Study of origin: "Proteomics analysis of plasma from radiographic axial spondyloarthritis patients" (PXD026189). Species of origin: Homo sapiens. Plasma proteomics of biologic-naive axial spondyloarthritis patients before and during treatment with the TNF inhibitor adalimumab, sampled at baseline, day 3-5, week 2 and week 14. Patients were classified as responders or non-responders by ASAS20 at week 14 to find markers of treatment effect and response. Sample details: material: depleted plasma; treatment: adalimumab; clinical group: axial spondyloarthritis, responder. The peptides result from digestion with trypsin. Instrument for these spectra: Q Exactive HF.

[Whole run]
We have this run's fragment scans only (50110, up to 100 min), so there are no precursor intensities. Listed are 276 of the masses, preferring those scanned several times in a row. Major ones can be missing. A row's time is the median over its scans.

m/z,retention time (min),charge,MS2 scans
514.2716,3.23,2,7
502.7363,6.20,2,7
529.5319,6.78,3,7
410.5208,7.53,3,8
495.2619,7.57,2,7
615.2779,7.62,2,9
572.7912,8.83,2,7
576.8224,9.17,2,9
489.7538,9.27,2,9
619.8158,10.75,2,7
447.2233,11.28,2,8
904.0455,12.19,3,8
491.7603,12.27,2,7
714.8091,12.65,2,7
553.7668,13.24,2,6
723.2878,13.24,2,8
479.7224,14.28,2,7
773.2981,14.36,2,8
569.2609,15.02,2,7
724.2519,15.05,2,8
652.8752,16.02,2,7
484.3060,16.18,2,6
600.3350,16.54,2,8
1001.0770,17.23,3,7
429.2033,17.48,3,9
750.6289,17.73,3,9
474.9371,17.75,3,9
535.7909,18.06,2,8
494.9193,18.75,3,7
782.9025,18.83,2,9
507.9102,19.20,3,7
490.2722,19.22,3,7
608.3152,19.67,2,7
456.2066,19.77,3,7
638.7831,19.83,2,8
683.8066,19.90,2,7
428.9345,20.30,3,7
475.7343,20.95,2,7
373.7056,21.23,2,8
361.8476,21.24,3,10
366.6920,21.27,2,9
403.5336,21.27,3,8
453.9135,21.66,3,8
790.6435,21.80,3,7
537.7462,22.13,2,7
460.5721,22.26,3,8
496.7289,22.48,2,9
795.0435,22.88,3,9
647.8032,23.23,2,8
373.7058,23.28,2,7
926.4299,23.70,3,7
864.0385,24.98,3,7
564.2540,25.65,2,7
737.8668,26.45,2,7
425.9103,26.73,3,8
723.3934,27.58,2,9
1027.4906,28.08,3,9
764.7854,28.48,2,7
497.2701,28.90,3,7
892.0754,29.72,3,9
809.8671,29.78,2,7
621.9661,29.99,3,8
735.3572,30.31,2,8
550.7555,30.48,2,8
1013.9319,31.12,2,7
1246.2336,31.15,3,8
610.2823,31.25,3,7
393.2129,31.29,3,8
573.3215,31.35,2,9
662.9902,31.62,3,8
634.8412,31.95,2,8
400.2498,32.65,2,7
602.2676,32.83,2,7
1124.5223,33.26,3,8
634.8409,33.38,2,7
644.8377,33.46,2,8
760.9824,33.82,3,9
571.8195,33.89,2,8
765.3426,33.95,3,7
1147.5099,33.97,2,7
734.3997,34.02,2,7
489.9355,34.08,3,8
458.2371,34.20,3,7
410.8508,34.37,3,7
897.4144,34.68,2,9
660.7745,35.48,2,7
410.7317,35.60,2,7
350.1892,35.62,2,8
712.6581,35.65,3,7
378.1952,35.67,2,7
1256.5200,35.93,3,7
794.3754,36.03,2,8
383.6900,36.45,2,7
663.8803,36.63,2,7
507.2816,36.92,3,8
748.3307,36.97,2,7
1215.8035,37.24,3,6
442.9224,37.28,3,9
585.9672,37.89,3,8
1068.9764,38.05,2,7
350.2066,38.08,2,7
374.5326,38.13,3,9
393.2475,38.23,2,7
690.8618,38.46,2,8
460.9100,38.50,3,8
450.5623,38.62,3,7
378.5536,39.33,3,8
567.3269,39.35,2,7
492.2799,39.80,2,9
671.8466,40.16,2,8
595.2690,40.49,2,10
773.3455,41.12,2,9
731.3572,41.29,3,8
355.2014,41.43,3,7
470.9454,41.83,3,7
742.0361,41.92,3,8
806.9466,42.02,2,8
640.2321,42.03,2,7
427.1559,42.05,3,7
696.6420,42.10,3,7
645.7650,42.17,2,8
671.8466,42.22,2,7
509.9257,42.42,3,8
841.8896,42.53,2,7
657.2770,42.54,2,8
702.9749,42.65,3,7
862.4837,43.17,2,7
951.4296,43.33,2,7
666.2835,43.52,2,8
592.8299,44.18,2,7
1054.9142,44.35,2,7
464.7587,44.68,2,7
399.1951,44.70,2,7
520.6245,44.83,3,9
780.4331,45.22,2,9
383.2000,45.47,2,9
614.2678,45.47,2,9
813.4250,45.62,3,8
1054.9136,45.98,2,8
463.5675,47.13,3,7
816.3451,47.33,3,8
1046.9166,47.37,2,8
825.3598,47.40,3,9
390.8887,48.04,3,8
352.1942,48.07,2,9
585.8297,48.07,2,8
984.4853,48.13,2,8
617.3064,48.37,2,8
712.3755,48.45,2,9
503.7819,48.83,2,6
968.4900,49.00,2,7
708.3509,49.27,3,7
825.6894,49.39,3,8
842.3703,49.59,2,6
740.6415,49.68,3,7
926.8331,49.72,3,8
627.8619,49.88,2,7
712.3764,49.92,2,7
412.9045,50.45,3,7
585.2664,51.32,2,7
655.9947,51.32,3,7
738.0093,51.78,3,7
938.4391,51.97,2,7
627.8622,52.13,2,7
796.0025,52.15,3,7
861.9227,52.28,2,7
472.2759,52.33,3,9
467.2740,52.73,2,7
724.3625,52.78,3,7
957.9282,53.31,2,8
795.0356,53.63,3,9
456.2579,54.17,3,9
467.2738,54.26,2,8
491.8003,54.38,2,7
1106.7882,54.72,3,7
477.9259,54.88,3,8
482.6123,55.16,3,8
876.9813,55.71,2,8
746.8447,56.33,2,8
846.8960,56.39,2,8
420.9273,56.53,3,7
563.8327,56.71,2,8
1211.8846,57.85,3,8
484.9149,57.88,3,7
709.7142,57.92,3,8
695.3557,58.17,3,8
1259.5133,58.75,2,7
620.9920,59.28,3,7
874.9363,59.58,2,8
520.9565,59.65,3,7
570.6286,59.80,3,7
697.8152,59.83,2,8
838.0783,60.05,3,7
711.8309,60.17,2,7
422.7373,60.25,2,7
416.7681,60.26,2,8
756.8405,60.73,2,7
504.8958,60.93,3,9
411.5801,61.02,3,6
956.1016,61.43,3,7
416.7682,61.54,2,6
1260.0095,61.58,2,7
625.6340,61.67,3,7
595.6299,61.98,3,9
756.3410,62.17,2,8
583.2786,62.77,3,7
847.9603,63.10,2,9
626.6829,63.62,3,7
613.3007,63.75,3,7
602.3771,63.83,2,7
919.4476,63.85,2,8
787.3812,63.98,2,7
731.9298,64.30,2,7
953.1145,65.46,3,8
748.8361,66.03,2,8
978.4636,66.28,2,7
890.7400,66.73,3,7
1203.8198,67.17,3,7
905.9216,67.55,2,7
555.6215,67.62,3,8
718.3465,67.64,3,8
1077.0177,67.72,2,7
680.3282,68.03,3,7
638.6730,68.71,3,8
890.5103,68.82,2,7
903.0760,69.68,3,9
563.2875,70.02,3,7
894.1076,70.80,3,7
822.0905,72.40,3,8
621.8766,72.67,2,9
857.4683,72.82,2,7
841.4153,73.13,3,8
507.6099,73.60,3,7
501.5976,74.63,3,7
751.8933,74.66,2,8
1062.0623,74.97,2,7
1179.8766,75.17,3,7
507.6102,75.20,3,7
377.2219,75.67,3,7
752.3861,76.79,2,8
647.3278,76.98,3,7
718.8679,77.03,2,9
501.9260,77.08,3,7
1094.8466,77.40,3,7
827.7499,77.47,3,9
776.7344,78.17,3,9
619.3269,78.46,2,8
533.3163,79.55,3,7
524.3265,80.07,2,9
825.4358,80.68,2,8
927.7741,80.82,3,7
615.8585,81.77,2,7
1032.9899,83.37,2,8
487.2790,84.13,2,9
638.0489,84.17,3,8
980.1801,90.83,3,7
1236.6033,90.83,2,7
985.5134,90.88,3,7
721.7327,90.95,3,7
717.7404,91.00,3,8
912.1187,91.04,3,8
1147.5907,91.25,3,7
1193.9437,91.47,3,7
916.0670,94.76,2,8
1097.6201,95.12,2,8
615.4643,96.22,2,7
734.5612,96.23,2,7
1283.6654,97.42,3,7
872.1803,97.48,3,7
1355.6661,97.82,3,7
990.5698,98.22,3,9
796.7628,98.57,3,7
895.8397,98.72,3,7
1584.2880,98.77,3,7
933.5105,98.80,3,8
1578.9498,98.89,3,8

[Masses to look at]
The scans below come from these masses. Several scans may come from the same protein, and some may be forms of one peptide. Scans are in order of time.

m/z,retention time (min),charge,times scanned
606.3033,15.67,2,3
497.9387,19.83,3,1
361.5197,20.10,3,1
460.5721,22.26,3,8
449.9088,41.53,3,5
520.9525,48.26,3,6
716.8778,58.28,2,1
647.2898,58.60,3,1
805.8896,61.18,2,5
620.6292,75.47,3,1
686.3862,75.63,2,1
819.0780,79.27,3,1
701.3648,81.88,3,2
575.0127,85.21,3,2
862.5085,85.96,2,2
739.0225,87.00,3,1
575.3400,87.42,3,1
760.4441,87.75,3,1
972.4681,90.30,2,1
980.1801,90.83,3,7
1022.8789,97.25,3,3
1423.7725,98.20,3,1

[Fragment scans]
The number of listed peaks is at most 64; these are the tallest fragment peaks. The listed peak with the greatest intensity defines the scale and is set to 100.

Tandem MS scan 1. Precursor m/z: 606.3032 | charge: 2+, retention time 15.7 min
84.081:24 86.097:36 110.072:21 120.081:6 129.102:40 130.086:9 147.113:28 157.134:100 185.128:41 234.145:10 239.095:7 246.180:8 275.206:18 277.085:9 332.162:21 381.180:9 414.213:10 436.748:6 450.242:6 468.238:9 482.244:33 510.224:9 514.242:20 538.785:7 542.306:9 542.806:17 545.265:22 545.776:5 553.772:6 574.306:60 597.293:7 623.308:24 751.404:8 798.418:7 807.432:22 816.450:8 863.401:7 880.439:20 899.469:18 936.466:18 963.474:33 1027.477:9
Plausible peptides: {"AIM(ox)EKLEM(ox)SK": 0.99}
Ion assignments: [(147.113, "y1+"), (234.145, "y2+"), (381.180, "y3+"), (510.224, "y4+"), (623.308, "y5+"), (751.404, "y6+"), (880.439, "y7+"), (1027.477, "y8+"), (514.242, "y8++"), (185.128, "b2+"), (332.162, "b3+"), (129.102, "y1-H2O+"), (130.086, "y1-NH3+"), (816.450, "y7-CH4SO+"), (482.244, "y8-CH4SO++"), (157.134, "a2+"), (574.306, "precursor-CH4SO++"), (597.293, "precursor-H2O++"), (277.085, "internal-M(ox)E"), (84.081, "imm K-NH3"), (86.097, "imm L/I")]

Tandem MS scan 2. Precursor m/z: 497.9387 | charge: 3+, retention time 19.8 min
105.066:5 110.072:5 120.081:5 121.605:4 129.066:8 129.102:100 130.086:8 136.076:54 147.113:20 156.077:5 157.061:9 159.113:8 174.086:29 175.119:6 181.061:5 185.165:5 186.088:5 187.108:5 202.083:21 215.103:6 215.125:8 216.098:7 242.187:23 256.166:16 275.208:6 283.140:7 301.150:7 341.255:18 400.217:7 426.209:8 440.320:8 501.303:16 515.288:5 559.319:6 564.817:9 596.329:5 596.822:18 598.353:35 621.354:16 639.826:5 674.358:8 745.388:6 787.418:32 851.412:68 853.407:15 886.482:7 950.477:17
Plausible peptides: {"NSVIKVPMM(ox)NSKK": 0.55, "NSVIKVPM(ox)MNSKK": 0.45}
Same sequence; the site is what is uncertain.
Ion assignments (first sequence): [(147.113, "y1+"), (275.208, "y2+"), (851.412, "y7+"), (426.209, "y7++"), (950.477, "y8+"), (596.329, "y10++"), (202.083, "b2+"), (301.150, "b3+"), (129.102, "y1-H2O+"), (130.086, "y1-NH3+"), (559.319, "y5-CH4SO+"), (787.418, "y7-CH4SO+"), (886.482, "y8-CH4SO+"), (283.140, "b3-H2O+"), (174.086, "a2+"), (341.255, "internal-VIK"), (440.320, "internal-VIKV")]

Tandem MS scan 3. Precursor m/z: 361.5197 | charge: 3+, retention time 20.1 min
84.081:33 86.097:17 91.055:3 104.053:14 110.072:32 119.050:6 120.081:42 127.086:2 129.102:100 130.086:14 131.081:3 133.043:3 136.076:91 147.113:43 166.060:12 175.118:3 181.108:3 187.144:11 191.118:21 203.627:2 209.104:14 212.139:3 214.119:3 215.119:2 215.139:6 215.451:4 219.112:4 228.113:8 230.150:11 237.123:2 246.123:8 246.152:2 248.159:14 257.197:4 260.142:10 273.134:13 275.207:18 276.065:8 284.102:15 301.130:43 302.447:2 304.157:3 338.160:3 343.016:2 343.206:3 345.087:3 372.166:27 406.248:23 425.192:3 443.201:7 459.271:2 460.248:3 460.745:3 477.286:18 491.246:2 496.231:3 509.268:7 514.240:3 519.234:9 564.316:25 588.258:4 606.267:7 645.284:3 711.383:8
Plausible peptides: {"YHAFSAMKK": 0.99}
Ion assignments: [(147.113, "y1+"), (275.207, "y2+"), (406.248, "y3+"), (203.627, "y3++"), (477.286, "y4+"), (564.316, "y5+"), (711.383, "y6+"), (460.248, "y8++"), (301.130, "b2+"), (372.166, "b3+"), (519.234, "b4+"), (606.267, "b5+"), (129.102, "y1-H2O+"), (130.086, "y1-NH3+"), (257.197, "y2-H2O+"), (459.271, "y4-H2O+"), (588.258, "b5-H2O+"), (273.134, "a2+"), (181.108, "internal-HA-CO"), (191.118, "internal-AF-CO"), (209.104, "internal-HA"), (219.112, "internal-AF"), (260.142, "internal-MK"), (443.201, "internal-HAFS"), (84.081, "imm K-NH3"), (104.053, "imm M"), (110.072, "imm H"), (120.081, "imm F"), (136.076, "imm Y")]

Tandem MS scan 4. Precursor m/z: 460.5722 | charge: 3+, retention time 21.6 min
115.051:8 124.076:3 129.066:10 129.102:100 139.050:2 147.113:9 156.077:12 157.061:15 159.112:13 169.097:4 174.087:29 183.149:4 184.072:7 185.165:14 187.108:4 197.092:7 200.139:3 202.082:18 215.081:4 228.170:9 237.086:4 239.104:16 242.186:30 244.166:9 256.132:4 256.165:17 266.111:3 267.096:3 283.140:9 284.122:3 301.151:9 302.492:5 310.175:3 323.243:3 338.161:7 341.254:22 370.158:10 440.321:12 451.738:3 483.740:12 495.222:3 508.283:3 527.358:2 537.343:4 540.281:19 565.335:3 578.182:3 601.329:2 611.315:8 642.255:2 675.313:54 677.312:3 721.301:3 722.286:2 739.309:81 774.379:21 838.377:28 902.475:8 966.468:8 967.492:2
Plausible peptides: {"NSVIKVPM(ox)M(ox)NSK": 0.99}
Ion assignments: [(147.113, "y1+"), (495.222, "y4+"), (642.255, "y5+"), (739.309, "y6+"), (370.158, "y6++"), (838.377, "y7+"), (966.468, "y8+"), (483.740, "y8++"), (540.281, "y9++"), (202.082, "b2+"), (301.151, "b3+"), (129.102, "y1-H2O+"), (675.313, "y6-CH4SO+"), (721.301, "y6-H2O+"), (722.286, "y6-NH3+"), (338.161, "y6-CH4SO++"), (774.379, "y7-CH4SO+"), (902.475, "y8-CH4SO+"), (451.738, "y8-CH4SO++"), (508.283, "y9-CH4SO++"), (184.072, "b2-H2O+"), (283.140, "b3-H2O+"), (284.122, "b3-NH3+"), (174.087, "a2+"), (341.254, "internal-VIK"), (440.321, "internal-VIKV")]

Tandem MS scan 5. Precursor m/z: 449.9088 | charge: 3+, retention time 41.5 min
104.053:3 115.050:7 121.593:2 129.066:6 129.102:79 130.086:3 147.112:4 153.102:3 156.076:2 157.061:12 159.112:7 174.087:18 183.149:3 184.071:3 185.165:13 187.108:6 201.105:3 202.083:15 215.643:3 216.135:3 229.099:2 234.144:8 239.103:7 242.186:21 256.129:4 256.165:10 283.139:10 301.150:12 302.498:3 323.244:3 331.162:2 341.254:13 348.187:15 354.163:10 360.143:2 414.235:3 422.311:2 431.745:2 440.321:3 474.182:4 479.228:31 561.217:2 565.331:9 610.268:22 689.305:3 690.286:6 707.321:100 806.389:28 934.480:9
Compared with scan 4, the neutral mass is about 31.99 Da lighter. The peaks in common include scan 4's b2+, b3+ and y1+. Shifted by that mass, divided by the ion's charge: that scan's y5+ to 610.268, y6+ to 707.321, y6++ to 354.163, y7+ to 806.389, y8+ to 934.480.
Plausible peptides: {"NSVIKVPMMNSK": 0.99}
Ion assignments: [(147.112, "y1+"), (234.144, "y2+"), (348.187, "y3+"), (479.228, "y4+"), (610.268, "y5+"), (707.321, "y6+"), (354.163, "y6++"), (806.389, "y7+"), (934.480, "y8+"), (202.083, "b2+"), (301.150, "b3+"), (414.235, "b4+"), (129.102, "y1-H2O+"), (130.086, "y1-NH3+"), (216.135, "y2-H2O+"), (331.162, "y3-NH3+"), (689.305, "y6-H2O+"), (690.286, "y6-NH3+"), (184.071, "b2-H2O+"), (283.139, "b3-H2O+"), (174.087, "a2+"), (159.112, "internal-SV-CO"), (187.108, "internal-SV"), (201.105, "internal-PM-CO"), (229.099, "internal-PM"), (242.186, "internal-IK"), (341.254, "internal-VIK"), (360.143, "internal-PMM"), (440.321, "internal-VIKV"), (474.182, "internal-PMMN"), (561.217, "internal-PMMNS"), (104.053, "imm M")]

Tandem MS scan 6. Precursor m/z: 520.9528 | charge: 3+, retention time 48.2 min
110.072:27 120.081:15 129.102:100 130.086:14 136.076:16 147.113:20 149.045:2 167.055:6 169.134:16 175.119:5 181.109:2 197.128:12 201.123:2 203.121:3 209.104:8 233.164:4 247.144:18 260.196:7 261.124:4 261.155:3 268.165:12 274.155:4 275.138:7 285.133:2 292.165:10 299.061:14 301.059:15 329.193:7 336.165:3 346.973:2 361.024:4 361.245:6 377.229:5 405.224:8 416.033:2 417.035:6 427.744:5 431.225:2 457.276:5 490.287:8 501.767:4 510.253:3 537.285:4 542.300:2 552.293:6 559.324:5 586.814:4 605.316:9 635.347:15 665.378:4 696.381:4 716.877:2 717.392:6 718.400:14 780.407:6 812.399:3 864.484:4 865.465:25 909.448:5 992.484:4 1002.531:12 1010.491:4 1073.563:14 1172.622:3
Plausible peptides: {"KYPVAHFIDQ(deam)TLK": 0.99}
Ion assignments: [(147.113, "y1+"), (260.196, "y2+"), (361.245, "y3+"), (490.287, "y4+"), (605.316, "y5+"), (718.400, "y6+"), (865.465, "y7+"), (1002.531, "y8+"), (501.767, "y8++"), (1073.563, "y9+"), (537.285, "y9++"), (1172.622, "y10+"), (586.814, "y10++"), (635.347, "y11++"), (716.877, "y12++"), (292.165, "b2+"), (559.324, "b5+"), (696.381, "b6+"), (129.102, "y1-H2O+"), (130.086, "y1-NH3+"), (274.155, "b2-H2O+"), (275.138, "b2-NH3+"), (542.300, "b5-NH3+"), (169.134, "internal-PV-CO"), (181.109, "internal-AH-CO"), (197.128, "internal-PV"), (209.104, "internal-AH"), (261.124, "internal-YP"), (268.165, "internal-PVA"), (285.133, "internal-HF"), (405.224, "internal-PVAH"), (431.225, "internal-YPVA"), (552.293, "internal-PVAHF"), (665.378, "internal-PVAHFI"), (110.072, "imm H"), (120.081, "imm F"), (136.076, "imm Y")]

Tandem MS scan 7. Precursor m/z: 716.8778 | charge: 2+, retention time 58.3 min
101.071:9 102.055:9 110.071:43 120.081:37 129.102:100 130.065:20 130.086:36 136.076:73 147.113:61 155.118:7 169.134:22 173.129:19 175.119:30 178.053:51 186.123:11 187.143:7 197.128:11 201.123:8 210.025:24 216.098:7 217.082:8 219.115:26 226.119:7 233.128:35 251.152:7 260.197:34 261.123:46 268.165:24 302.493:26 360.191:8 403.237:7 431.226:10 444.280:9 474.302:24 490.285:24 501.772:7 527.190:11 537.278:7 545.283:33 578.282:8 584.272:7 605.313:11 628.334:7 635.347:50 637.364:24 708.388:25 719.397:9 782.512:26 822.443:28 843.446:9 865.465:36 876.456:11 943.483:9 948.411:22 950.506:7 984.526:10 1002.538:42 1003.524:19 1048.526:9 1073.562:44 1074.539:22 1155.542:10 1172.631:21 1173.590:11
Compared with scan 6, the neutral mass is about 128.10 Da lighter. Recurring here: scan 6's y2+, y4+, y5+, y7+, y9+, y9++, y10+ and y11++. Shifted by that mass: that scan's b5+ to 431.226 (b4+ here).
Plausible peptides: {"YPVAHFIDQ(deam)TLK": 0.98}
Ion assignments: [(147.113, "y1+"), (260.197, "y2+"), (490.285, "y4+"), (605.313, "y5+"), (865.465, "y7+"), (1073.562, "y9+"), (537.278, "y9++"), (1172.631, "y10+"), (635.347, "y11++"), (261.123, "b2+"), (360.191, "b3+"), (431.226, "b4+"), (129.102, "y1-H2O+"), (130.086, "y1-NH3+"), (1155.542, "b10-H2O+"), (578.282, "b10-H2O++"), (233.128, "a2+"), (403.237, "a4+"), (169.134, "internal-PV-CO"), (197.128, "internal-PV"), (268.165, "internal-PVA"), (110.071, "imm H"), (120.081, "imm F"), (136.076, "imm Y")]

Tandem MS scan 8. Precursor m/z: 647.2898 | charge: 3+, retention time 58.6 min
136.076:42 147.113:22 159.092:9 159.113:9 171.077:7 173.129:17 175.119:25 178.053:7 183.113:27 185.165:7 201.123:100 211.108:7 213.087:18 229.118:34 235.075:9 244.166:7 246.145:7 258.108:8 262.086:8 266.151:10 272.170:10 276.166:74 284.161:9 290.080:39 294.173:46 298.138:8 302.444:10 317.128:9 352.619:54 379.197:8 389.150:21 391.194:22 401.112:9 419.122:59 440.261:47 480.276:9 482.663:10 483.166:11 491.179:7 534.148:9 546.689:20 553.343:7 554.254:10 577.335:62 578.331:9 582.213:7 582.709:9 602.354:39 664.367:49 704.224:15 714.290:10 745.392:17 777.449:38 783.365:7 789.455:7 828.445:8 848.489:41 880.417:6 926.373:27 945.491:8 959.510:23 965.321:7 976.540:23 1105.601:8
Plausible peptides: {"HRLEDMEQALSPSVFK with an iron(III) ion in place of three protons (+52.911 Da) (unlocalised)": 0.90}
Ion assignments: [(147.113, "y1+"), (480.276, "y4+"), (577.335, "y5+"), (664.367, "y6+"), (777.449, "y7+"), (848.489, "y8+"), (976.540, "y9+"), (1105.601, "y10+"), (294.173, "b2+"), (704.224, "b5+"), (352.619, "b5++"), (482.663, "b7++"), (546.689, "b8++"), (582.213, "b9++"), (959.510, "y9-NH3+"), (266.151, "internal-PSV-H2O"), (284.161, "internal-PSV"), (389.150, "internal-MEQ"), (483.166, "b7++ M+1")]

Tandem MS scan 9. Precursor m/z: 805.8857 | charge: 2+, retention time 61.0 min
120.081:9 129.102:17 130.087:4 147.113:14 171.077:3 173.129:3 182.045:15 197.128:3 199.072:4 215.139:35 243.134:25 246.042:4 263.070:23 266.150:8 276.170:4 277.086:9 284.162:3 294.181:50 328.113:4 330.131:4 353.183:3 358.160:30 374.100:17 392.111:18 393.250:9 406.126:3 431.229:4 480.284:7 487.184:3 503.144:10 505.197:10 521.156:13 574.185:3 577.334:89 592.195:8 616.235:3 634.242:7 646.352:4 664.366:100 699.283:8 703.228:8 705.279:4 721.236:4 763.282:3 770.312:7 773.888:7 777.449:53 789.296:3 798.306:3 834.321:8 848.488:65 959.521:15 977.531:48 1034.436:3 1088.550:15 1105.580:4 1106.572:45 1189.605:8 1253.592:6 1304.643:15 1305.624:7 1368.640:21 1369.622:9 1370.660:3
Compared with scan 8, the neutral mass is about 329.09 Da lighter. Recurring here: that scan's y1+, y4+, y5+, y6+, y7+ and y8+.
Plausible peptides: {"LEDM(ox)EQ(deam)ALSPSVFK": 0.99}
Ion assignments: [(147.113, "y1+"), (294.181, "y2+"), (393.250, "y3+"), (480.284, "y4+"), (577.334, "y5+"), (664.366, "y6+"), (777.449, "y7+"), (848.488, "y8+"), (977.531, "y9+"), (1106.572, "y10+"), (1368.640, "y12+"), (243.134, "b2+"), (358.160, "b3+"), (505.197, "b4+"), (634.242, "b5+"), (763.282, "b6+"), (834.321, "b7+"), (1034.436, "b9+"), (129.102, "y1-H2O+"), (130.087, "y1-NH3+"), (276.170, "y2-H2O+"), (646.352, "y6-H2O+"), (959.521, "y9-H2O+"), (1189.605, "y11-CH4SO+"), (1304.643, "y12-CH4SO+"), (487.184, "b4-H2O+"), (616.235, "b5-H2O+"), (699.283, "b6-CH4SO+"), (1253.592, "b12-CH4SO+"), (215.139, "a2+"), (773.888, "precursor-CH4SO++"), (263.070, "internal-DM(ox)"), (266.150, "internal-PSV-H2O"), (277.086, "internal-M(ox)E"), (284.162, "internal-PSV"), (330.131, "internal-EQ(deam)A"), (374.100, "internal-EDM(ox)-H2O"), (392.111, "internal-EDM(ox)"), (406.126, "internal-M(ox)EQ(deam)"), (431.229, "internal-PSVF"), (521.156, "internal-EDM(ox)E"), (120.081, "imm F")]

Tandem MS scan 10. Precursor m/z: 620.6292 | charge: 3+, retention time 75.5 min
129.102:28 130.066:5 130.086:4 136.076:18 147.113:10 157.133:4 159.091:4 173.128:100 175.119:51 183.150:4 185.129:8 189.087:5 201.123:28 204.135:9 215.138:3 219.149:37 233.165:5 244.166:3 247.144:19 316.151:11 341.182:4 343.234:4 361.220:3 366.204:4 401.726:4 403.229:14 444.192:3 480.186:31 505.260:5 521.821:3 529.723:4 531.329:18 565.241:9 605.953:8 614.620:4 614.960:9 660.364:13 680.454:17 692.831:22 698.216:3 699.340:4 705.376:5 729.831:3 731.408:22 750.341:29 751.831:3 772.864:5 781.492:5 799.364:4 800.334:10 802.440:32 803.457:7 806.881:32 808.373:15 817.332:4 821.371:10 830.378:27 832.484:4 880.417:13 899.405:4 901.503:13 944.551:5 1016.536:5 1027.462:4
Plausible peptides: {"SLDFTELDVAAEKIDR and a calcium ion in place of two protons (+37.947 Da), position not fixed by the fragments": 0.90}
Ion assignments: [(175.119, "y1+"), (403.229, "y3+"), (531.329, "y4+"), (660.364, "y5+"), (731.408, "y6+"), (366.204, "y6++"), (802.440, "y7+"), (401.726, "y7++"), (901.503, "y8+"), (1016.536, "y9+"), (699.340, "y12++"), (772.864, "y13++"), (830.378, "y14++"), (201.123, "b2+"), (316.151, "b3+"), (821.371, "y14-H2O++"), (173.128, "a2+"), (614.620, "precursor-H2O+++"), (614.960, "precursor-NH3+++")]

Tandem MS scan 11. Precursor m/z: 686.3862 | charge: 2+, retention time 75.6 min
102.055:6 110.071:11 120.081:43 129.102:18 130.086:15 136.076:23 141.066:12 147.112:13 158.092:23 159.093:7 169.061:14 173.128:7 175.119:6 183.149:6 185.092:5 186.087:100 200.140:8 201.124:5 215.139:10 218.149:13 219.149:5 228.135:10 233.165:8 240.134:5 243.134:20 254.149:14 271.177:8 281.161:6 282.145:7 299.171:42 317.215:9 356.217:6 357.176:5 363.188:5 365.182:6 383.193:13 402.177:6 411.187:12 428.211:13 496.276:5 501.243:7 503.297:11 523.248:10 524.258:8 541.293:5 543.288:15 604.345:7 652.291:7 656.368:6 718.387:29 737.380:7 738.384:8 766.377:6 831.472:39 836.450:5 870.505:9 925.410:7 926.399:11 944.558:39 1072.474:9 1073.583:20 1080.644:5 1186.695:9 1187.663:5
Plausible peptides: {"ANLELINTWVAK": 0.99}
Ion assignments: [(147.112, "y1+"), (218.149, "y2+"), (317.215, "y3+"), (503.297, "y4+"), (604.345, "y5+"), (718.387, "y6+"), (831.472, "y7+"), (944.558, "y8+"), (1073.583, "y9+"), (1186.695, "y10+"), (186.087, "b2+"), (299.171, "b3+"), (428.211, "b4+"), (541.293, "b5+"), (129.102, "y1-H2O+"), (130.086, "y1-NH3+"), (200.140, "y2-H2O+"), (201.124, "y2-NH3+"), (169.061, "b2-NH3+"), (281.161, "b3-H2O+"), (282.145, "b3-NH3+"), (411.187, "b4-NH3+"), (158.092, "a2+"), (271.177, "a3+"), (215.139, "internal-LE-CO"), (228.135, "internal-NL"), (243.134, "internal-LE"), (356.217, "internal-LEL"), (357.176, "internal-NLE"), (402.177, "internal-NTW"), (501.243, "internal-NTWV"), (102.055, "imm E"), (159.093, "imm W")]

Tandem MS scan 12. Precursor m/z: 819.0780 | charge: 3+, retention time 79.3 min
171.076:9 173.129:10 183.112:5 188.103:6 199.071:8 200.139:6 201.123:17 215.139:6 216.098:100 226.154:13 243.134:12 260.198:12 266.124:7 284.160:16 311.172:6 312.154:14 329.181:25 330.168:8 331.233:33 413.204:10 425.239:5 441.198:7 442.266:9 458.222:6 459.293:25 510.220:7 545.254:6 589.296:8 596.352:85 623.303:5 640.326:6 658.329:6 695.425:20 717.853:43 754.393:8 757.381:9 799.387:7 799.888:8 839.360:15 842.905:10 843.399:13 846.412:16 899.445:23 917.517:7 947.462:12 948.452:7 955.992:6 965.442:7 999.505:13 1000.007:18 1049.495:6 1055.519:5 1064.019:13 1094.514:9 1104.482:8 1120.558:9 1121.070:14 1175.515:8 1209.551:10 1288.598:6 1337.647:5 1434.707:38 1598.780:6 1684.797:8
Plausible peptides: {"TNLESILSYPKDFTC(triox)VHQALK": 0.90}
Ion assignments: [(260.198, "y2+"), (331.233, "y3+"), (459.293, "y4+"), (596.352, "y5+"), (695.425, "y6+"), (846.412, "y7+"), (947.462, "y8+"), (1094.514, "y9+"), (1209.551, "y10+"), (1337.647, "y11+"), (1434.707, "y12+"), (717.853, "y12++"), (799.387, "y13++"), (1684.797, "y14+"), (842.905, "y14++"), (899.445, "y15++"), (955.992, "y16++"), (999.505, "y17++"), (1064.019, "y18++"), (1120.558, "y19++"), (216.098, "b2+"), (329.181, "b3+"), (458.222, "b4+"), (545.254, "b5+"), (658.329, "b6+"), (442.266, "y4-NH3+"), (1055.519, "y18-NH3++"), (199.071, "b2-NH3+"), (311.172, "b3-H2O+"), (312.154, "b3-NH3+"), (441.198, "b4-NH3+"), (640.326, "b6-H2O+"), (754.393, "b7-NH3+"), (188.103, "a2+"), (173.129, "internal-SI-CO"), (183.112, "internal-SI-H2O"), (201.123, "internal-SI"), (215.139, "internal-LE-CO"), (226.154, "internal-PK"), (243.134, "internal-LE"), (266.124, "internal-HQ"), (330.168, "internal-LES"), (589.296, "internal-PKDFT"), (799.888, "y13++ M+1"), (1000.007, "y17++ M+1")]

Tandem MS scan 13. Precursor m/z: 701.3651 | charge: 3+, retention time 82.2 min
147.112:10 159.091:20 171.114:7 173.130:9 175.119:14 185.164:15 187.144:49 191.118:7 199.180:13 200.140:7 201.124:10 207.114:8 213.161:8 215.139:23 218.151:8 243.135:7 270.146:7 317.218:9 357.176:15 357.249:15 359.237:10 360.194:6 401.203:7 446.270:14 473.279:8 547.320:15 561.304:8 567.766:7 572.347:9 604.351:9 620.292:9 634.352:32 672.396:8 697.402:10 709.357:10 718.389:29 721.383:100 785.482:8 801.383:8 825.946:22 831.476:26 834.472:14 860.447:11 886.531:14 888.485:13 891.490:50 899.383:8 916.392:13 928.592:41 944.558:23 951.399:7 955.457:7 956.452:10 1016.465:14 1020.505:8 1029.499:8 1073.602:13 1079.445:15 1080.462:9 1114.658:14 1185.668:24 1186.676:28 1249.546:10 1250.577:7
Plausible peptides: {"VLSNNSDAN(deam)LELINTWVAK": 0.45, "VLSNN(deam)SDANLELINTWVAK": 0.25, "VLSN(deam)NSDANLELINTWVAK": 0.25}
Same sequence; the site is what is uncertain.
Ion assignments (first sequence): [(147.112, "y1+"), (218.151, "y2+"), (317.218, "y3+"), (604.351, "y5+"), (718.389, "y6+"), (831.476, "y7+"), (944.558, "y8+"), (1073.602, "y9+"), (1186.676, "y10+"), (213.161, "b2+"), (801.383, "b8+"), (916.392, "b9+"), (1029.499, "b10+"), (200.140, "y2-H2O+"), (201.124, "y2-NH3+"), (899.383, "b9-NH3+"), (185.164, "a2+"), (159.091, "imm W")]

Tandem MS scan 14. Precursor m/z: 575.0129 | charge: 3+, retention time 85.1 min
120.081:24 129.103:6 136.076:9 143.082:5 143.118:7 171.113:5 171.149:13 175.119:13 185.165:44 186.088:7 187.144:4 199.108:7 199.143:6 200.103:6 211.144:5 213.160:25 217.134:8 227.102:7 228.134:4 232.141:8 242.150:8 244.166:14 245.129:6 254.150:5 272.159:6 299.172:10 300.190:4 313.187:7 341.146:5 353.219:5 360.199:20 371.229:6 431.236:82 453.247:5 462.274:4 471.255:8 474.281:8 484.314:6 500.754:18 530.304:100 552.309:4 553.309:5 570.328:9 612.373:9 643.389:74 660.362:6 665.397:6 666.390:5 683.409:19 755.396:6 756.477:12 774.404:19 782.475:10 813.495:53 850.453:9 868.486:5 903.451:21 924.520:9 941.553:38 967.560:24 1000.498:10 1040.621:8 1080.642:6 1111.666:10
Plausible peptides: {"VLSALQAVQGLLVAQGR": 0.99}
Ion assignments: [(175.119, "y1+"), (232.141, "y2+"), (360.199, "y3+"), (431.236, "y4+"), (530.304, "y5+"), (643.389, "y6+"), (756.477, "y7+"), (813.495, "y8+"), (941.553, "y9+"), (1040.621, "y10+"), (1111.666, "y11+"), (213.160, "b2+"), (300.190, "b3+"), (371.229, "b4+"), (484.314, "b5+"), (612.373, "b6+"), (683.409, "b7+"), (782.475, "b8+"), (967.560, "b10+"), (1080.642, "b11+"), (924.520, "y9-NH3+"), (353.219, "b4-H2O+"), (665.397, "b7-H2O+"), (185.165, "a2+"), (143.118, "internal-AV-CO"), (171.113, "internal-AV"), (186.088, "internal-QG"), (200.103, "internal-QA"), (228.134, "internal-VQ"), (242.150, "internal-LQ"), (254.150, "internal-LSA-H2O"), (272.159, "internal-LSA"), (299.172, "internal-QAV"), (313.187, "internal-ALQ")]

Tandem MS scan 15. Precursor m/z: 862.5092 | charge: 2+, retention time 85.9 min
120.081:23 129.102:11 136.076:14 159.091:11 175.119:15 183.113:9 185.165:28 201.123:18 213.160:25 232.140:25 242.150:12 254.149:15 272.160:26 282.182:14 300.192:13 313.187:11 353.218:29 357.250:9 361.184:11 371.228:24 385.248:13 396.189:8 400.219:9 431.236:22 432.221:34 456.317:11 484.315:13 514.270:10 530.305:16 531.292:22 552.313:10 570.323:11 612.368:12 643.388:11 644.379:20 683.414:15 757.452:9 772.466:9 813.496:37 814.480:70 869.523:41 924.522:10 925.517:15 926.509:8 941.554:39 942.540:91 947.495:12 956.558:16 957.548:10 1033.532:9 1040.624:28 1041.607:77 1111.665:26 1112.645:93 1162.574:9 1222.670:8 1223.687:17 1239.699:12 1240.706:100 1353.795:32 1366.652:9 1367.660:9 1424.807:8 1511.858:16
Against scan 14, the neutral mass is about 0.99 Da heavier. Recurring here: that scan's b2+, b3+, b4+, b5+, b6+, b7+, y1+ and y2+. Moved by the same mass: scan 14's y3+ to 361.184, y4+ to 432.221, y5+ to 531.292, y6+ to 644.379, y7+ to 757.452.
Plausible peptides: {"VLSALQAVQGLLVAQ(deam)GR": 0.99}
Ion assignments: [(175.119, "y1+"), (232.140, "y2+"), (361.184, "y3+"), (432.221, "y4+"), (531.292, "y5+"), (644.379, "y6+"), (757.452, "y7+"), (814.480, "y8+"), (942.540, "y9+"), (1041.607, "y10+"), (1112.645, "y11+"), (1240.706, "y12+"), (1353.795, "y13+"), (1511.858, "y15+"), (213.160, "b2+"), (300.192, "b3+"), (371.228, "b4+"), (484.315, "b5+"), (612.368, "b6+"), (683.414, "b7+"), (925.517, "y9-NH3+"), (1223.687, "y12-NH3+"), (282.182, "b3-H2O+"), (353.218, "b4-H2O+"), (185.165, "a2+"), (456.317, "a5+"), (183.113, "internal-LS-H2O"), (201.123, "internal-LS"), (242.150, "internal-LQ"), (254.149, "internal-LSA-H2O"), (272.160, "internal-LSA"), (313.187, "internal-ALQ"), (385.248, "internal-LSAL"), (400.219, "internal-SALQ")]

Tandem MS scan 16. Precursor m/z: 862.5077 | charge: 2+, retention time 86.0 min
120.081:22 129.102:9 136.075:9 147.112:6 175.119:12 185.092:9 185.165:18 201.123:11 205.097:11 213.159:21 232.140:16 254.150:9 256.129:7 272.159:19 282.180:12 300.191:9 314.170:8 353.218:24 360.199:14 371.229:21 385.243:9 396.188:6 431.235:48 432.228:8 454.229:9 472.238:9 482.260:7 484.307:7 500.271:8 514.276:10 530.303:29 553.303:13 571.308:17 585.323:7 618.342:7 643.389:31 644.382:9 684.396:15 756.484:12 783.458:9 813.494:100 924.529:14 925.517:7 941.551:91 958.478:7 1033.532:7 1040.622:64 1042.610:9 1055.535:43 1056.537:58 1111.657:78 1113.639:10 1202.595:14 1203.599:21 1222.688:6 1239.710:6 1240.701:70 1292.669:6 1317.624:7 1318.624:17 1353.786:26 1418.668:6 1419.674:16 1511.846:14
Same precursor as scan 15 and at about the same time. A modification may sit on another residue here, which would move the fragments between the two sites. Shared peaks include that scan's b2+, b3+, b4+, y1+, y2+, y12+, y13+ and y15+.
Plausible peptides: {"VLSALQ(deam)AVQGLLVAQGR": 0.99}
Ion assignments: [(175.119, "y1+"), (232.140, "y2+"), (360.199, "y3+"), (431.235, "y4+"), (530.303, "y5+"), (643.389, "y6+"), (813.494, "y8+"), (941.551, "y9+"), (1040.622, "y10+"), (1111.657, "y11+"), (1240.701, "y12+"), (1353.786, "y13+"), (1511.846, "y15+"), (213.159, "b2+"), (300.191, "b3+"), (371.229, "b4+"), (684.396, "b7+"), (783.458, "b8+"), (924.529, "y9-NH3+"), (282.180, "b3-H2O+"), (353.218, "b4-H2O+"), (185.165, "a2+"), (201.123, "internal-LS"), (254.150, "internal-LSA-H2O"), (272.159, "internal-LSA"), (314.170, "internal-ALQ(deam)"), (385.243, "internal-LSAL")]

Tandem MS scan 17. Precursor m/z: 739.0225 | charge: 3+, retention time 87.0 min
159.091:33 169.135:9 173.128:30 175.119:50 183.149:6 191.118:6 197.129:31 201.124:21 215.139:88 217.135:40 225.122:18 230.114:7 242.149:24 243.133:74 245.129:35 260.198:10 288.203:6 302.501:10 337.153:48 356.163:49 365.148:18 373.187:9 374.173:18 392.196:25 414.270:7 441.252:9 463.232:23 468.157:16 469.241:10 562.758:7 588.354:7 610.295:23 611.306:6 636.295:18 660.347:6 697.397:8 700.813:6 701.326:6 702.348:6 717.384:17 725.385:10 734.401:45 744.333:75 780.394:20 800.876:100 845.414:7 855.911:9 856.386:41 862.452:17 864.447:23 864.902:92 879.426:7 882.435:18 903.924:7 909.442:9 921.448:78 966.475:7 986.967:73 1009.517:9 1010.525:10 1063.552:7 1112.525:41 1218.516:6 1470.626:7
Plausible peptides: {"ELMLQLSEFLC(cam)EEFRN(deam)R": 0.95}
Ion assignments: [(175.119, "y1+"), (562.758, "y8++"), (636.295, "y9++"), (700.813, "y10++"), (744.333, "y11++"), (800.876, "y12++"), (864.902, "y13++"), (921.448, "y14++"), (986.967, "y15++"), (243.133, "b2+"), (374.173, "b3+"), (1470.626, "y11-NH3+"), (856.386, "y13-NH3++"), (225.122, "b2-H2O+"), (356.163, "b3-H2O+"), (469.241, "b4-H2O+"), (215.139, "a2+"), (173.128, "internal-LS-CO"), (201.124, "internal-LS"), (242.149, "internal-LQ"), (373.187, "internal-MLQ")]

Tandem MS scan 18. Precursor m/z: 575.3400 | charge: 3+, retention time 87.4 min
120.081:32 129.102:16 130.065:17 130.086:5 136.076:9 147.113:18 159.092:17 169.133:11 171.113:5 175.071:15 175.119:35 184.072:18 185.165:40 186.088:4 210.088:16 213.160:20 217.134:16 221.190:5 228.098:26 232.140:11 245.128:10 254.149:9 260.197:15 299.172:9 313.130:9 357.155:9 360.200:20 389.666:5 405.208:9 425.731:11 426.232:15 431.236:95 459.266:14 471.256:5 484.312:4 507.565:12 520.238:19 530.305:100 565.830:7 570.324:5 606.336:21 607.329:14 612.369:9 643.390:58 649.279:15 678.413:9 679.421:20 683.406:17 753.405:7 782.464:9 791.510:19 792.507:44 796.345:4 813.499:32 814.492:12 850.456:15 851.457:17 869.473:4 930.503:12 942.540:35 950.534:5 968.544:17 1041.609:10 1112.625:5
The same neutral mass as scan 16, in a different charge state. A modification may sit on another residue here, which would move the fragments between the two sites. Shared peaks include scan 16's b2+, y1+, y2+, y3+, y4+, y5+, y6+ and y8+.
Plausible peptides: {"VLSALQAVQ(deam)GLLVAQGR": 0.99}
Ion assignments: [(175.119, "y1+"), (232.140, "y2+"), (360.200, "y3+"), (431.236, "y4+"), (530.305, "y5+"), (643.390, "y6+"), (813.499, "y8+"), (942.540, "y9+"), (1041.609, "y10+"), (213.160, "b2+"), (484.312, "b5+"), (612.369, "b6+"), (683.406, "b7+"), (968.544, "b10+"), (950.534, "b10-H2O+"), (185.165, "a2+"), (171.113, "internal-AV"), (186.088, "internal-QG"), (299.172, "internal-QAV")]

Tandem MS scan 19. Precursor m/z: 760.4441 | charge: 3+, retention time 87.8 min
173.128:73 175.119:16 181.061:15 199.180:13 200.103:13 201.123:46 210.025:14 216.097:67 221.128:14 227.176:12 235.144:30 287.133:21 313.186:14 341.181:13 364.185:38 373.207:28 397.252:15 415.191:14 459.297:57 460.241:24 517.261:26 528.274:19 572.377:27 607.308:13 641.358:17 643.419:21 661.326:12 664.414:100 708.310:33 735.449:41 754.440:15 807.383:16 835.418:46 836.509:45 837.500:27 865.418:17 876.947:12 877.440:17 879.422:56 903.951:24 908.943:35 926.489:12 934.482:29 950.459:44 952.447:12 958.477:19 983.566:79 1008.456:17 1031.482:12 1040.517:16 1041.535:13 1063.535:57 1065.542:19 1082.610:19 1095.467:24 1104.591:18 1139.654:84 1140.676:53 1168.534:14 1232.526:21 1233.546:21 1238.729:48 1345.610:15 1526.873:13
Plausible peptides: {"SQAQLLLSTVVGVFTAPGLHLK": 0.99}
Ion assignments: [(397.252, "y3+"), (664.414, "y6+"), (735.449, "y7+"), (836.509, "y8+"), (983.566, "y9+"), (1139.654, "y11+"), (1238.729, "y12+"), (216.097, "b2+"), (287.133, "b3+"), (415.191, "b4+"), (528.274, "b5+"), (641.358, "b6+"), (754.440, "b7+"), (1140.676, "b11+"), (1526.873, "b15-H2O+"), (313.186, "internal-AQL")]

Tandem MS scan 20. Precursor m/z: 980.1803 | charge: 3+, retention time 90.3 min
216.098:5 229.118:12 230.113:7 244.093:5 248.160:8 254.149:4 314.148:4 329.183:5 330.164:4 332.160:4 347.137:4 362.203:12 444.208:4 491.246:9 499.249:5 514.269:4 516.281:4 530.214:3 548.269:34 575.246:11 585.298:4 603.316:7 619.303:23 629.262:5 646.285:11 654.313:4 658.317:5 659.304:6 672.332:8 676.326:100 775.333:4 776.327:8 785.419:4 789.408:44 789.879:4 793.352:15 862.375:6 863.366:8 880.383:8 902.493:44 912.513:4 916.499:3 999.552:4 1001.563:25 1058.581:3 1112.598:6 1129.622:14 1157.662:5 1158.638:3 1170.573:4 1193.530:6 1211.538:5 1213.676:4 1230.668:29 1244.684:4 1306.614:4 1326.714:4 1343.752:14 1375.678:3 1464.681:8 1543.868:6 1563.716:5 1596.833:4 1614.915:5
Plausible peptides: {"VETNMAFSPFSIASLLTQVLLGAGENTK": 0.99}
Ion assignments: [(248.160, "y2+"), (362.203, "y3+"), (491.246, "y4+"), (548.269, "y5+"), (619.303, "y6+"), (676.326, "y7+"), (789.408, "y8+"), (902.493, "y9+"), (1001.563, "y10+"), (1129.622, "y11+"), (1230.668, "y12+"), (1343.752, "y13+"), (1543.868, "y15+"), (1614.915, "y16+"), (229.118, "b2+"), (330.164, "b3+"), (444.208, "b4+"), (575.246, "b5+"), (646.285, "b6+"), (793.352, "b7+"), (880.383, "b8+"), (1211.538, "b11+"), (658.317, "y7-H2O+"), (659.304, "y7-NH3+"), (1112.598, "y11-NH3+"), (1326.714, "y13-NH3+"), (629.262, "b6-NH3+"), (776.327, "b7-NH3+"), (862.375, "b8-H2O+"), (863.366, "b8-NH3+"), (1193.530, "b11-H2O+"), (1306.614, "b12-H2O+"), (1464.681, "b14-H2O+"), (216.098, "internal-TN"), (230.113, "internal-TQ"), (244.093, "internal-EN"), (314.148, "internal-FSP-H2O"), (329.183, "internal-TQV"), (332.160, "internal-FSP"), (347.137, "internal-TNM"), (516.281, "internal-PFSIA"), (603.316, "internal-PFSIAS")]

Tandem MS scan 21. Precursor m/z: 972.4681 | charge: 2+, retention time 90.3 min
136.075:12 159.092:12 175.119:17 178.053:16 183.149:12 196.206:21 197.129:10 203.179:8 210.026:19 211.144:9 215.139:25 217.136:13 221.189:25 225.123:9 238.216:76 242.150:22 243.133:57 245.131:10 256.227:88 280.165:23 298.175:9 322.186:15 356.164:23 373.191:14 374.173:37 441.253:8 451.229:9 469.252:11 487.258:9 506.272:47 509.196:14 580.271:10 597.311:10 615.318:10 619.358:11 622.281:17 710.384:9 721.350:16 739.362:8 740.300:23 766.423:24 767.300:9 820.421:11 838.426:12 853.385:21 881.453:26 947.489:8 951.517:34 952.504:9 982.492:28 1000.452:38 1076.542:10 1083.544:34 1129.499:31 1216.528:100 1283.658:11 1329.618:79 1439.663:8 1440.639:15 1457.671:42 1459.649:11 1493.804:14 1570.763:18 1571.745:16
Relative to scan 17, this peptide measures about 271.12 Da lighter. The peaks in common include that scan's b2+, b3+ and y1+.
Plausible peptides: {"ELMLQLSEFLC(cam)EEFR": 0.99}
Ion assignments: [(175.119, "y1+"), (322.186, "y2+"), (451.229, "y3+"), (580.271, "y4+"), (740.300, "y5+"), (853.385, "y6+"), (1000.452, "y7+"), (1129.499, "y8+"), (1216.528, "y9+"), (1329.618, "y10+"), (1457.671, "y11+"), (1570.763, "y12+"), (243.133, "b2+"), (374.173, "b3+"), (487.258, "b4+"), (615.318, "b5+"), (1439.663, "y11-H2O+"), (1440.639, "y11-NH3+"), (225.123, "b2-H2O+"), (356.164, "b3-H2O+"), (597.311, "b5-H2O+"), (710.384, "b6-H2O+"), (215.139, "a2+"), (217.136, "internal-LM-CO"), (242.150, "internal-LQ"), (245.131, "internal-LM"), (373.191, "internal-MLQ")]

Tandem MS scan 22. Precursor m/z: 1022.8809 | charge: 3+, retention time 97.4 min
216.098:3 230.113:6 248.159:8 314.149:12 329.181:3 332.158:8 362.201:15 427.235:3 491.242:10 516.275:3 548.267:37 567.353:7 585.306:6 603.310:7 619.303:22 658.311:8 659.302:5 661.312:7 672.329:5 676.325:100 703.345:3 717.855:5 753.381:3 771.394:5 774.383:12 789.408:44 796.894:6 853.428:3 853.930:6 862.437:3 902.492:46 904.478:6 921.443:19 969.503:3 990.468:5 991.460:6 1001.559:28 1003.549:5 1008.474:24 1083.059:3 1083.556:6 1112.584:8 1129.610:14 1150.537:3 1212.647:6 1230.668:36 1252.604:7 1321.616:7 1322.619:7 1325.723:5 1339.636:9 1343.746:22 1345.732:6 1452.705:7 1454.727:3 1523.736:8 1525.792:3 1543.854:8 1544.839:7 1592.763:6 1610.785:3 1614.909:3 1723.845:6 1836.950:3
Against scan 20, this peptide measures about 128.10 Da heavier. Recurring here: scan 20's y8+, y9+, y10+, y11+, y12+, y13+, y15+ and y16+. Moved by the same mass: scan 20's b5+ to 703.345 (b6+ here), b6+ to 774.383 (b7+ here), b7+ to 921.443 (b8+ here), b8+ to 1008.474 (b9+ here), b11+ to 1339.636 (b12+ here).
Plausible peptides: {"KVETNMAFSPFSIASLLTQVLLGAGENTK": 0.99}
Ion assignments: [(248.159, "y2+"), (362.201, "y3+"), (491.242, "y4+"), (548.267, "y5+"), (619.303, "y6+"), (676.325, "y7+"), (789.408, "y8+"), (902.492, "y9+"), (1001.559, "y10+"), (1129.610, "y11+"), (1230.668, "y12+"), (1343.746, "y13+"), (1543.854, "y15+"), (1614.909, "y16+"), (703.345, "b6+"), (774.383, "b7+"), (921.443, "b8+"), (1008.474, "b9+"), (1252.604, "b11+"), (1339.636, "b12+"), (1452.705, "b13+"), (1523.736, "b14+"), (1610.785, "b15+"), (1723.845, "b16+"), (862.437, "b16++"), (1836.950, "b17+"), (969.503, "b18++"), (1083.059, "b20++"), (658.311, "y7-H2O+"), (659.302, "y7-NH3+"), (771.394, "y8-H2O+"), (1112.584, "y11-NH3+"), (1212.647, "y12-H2O+"), (1325.723, "y13-H2O+"), (990.468, "b9-H2O+"), (991.460, "b9-NH3+"), (1321.616, "b12-H2O+"), (1322.619, "b12-NH3+"), (661.312, "b12-H2O++"), (717.855, "b13-H2O++"), (753.381, "b14-H2O++"), (1592.763, "b15-H2O+"), (796.894, "b15-H2O++"), (853.428, "b16-H2O++"), (853.930, "b16-NH3++"), (216.098, "internal-TN"), (230.113, "internal-TQ"), (314.149, "internal-FSP-H2O"), (329.181, "internal-TQV"), (332.158, "internal-FSP"), (603.310, "internal-PFSIAS"), (1083.556, "b20++ M+1")]

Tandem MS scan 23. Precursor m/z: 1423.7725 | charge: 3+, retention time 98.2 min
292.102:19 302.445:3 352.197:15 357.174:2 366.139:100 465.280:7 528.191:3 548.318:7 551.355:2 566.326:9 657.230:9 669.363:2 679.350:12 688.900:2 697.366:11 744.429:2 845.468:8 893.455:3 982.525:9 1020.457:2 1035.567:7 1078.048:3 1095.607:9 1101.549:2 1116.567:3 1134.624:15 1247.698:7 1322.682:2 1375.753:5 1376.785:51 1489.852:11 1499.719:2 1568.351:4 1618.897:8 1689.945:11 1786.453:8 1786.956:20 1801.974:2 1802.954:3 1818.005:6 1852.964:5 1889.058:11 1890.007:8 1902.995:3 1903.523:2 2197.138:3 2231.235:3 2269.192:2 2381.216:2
Plausible peptides: {"TIHLTMPQLVLQGSYDLQ(deam)DLLAQAELPAILHTELNLQK": 0.55, "TIHLTMPQLVLQGSYDLQDLLAQAELPAILHTELNLQK at M+1": 0.15, "TIHLTMPQLVLQ(deam)GSYDLQDLLAQAELPAILHTELNLQK": 0.10}
Ion assignments (first sequence): [(744.429, "y6+"), (845.468, "y7+"), (982.525, "y8+"), (1095.607, "y9+"), (548.318, "y9++"), (1376.785, "y12+"), (688.900, "y12++"), (1489.852, "y13+"), (1618.897, "y14+"), (1689.945, "y15+"), (1818.005, "y16+"), (1889.058, "y17+"), (1568.351, "y28++"), (1786.956, "y32++"), (1902.995, "y34++"), (352.197, "b3+"), (465.280, "b4+"), (566.326, "b5+"), (697.366, "b6+"), (1035.567, "b9+"), (1134.624, "b10+"), (1247.698, "b11+"), (1375.753, "b12+"), (1078.048, "b19++"), (2381.216, "b21+"), (679.350, "b6-H2O+"), (357.174, "internal-ELN"), (551.355, "internal-PQLVL")]

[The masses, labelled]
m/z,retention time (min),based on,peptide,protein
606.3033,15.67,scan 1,AIM(ox)EKLEM(ox)SK,SERPING1
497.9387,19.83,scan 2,NSVIKVPMM(ox)NSKK (site uncertain),SERPING1
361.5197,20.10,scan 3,YHAFSAMKK,SERPING1
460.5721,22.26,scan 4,NSVIKVPM(ox)M(ox)NSK,SERPING1
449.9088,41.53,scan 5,NSVIKVPMMNSK,SERPING1
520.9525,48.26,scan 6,KYPVAHFIDQ(deam)TLK,SERPING1
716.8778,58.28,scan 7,YPVAHFIDQ(deam)TLK,SERPING1
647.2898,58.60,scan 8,HRLEDMEQALSPSVFK with an iron(III) ion in place of three protons (+52.911 Da); the site is not settled,SERPING1
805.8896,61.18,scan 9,LEDM(ox)EQ(deam)ALSPSVFK,SERPING1
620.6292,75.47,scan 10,SLDFTELDVAAEKIDR with a calcium ion in place of two protons (+37.947 Da) (unlocalised),AGT
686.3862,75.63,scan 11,ANLELINTWVAK,SERPING1
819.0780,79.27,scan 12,TNLESILSYPKDFTC(triox)VHQALK,SERPING1
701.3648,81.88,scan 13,VLSNNSDAN(deam)LELINTWVAK (site uncertain),SERPING1
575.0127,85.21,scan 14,VLSALQAVQGLLVAQGR,AGT
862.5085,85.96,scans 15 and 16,VLSALQ(deam)AVQGLLVAQGR,AGT
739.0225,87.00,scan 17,ELMLQLSEFLC(cam)EEFRN(deam)R,CPN1
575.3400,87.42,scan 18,VLSALQAVQ(deam)GLLVAQGR,AGT
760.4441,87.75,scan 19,SQAQLLLSTVVGVFTAPGLHLK,AGT
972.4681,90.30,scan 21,ELMLQLSEFLC(cam)EEFR,CPN1
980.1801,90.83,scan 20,VETNMAFSPFSIASLLTQVLLGAGENTK,SERPING1
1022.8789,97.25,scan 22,KVETNMAFSPFSIASLLTQVLLGAGENTK,SERPING1
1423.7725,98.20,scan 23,TIHLTMPQLVLQGSYDLQ(deam)DLLAQAELPAILHTELNLQK (uncertain),"AGT, if the peptide is right"

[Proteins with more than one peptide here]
- Scans 1, 2, 3, 4, 5, 6, 7, 8, 9, 11, 12, 13, 20 and 22: 13 peptides of Plasma protease C1 inhibitor (SERPING1, P05155). These scans cover residues 154-211, 250-268, 317-341 and 365-390 of its 500 residues.
- Scans 10, 14, 15, 16, 18 and 19: 3 peptides of Angiotensinogen (AGT, P01019). These scans cover residues 171-187, 190-211 and 229-244 of its 476 residues. Scan 23 may belong here too.
- Scans 17 and 21: 2 peptides of Carboxypeptidase N catalytic chain (CPN1, P15169). These scans cover residues 94-110 of its 458 residues.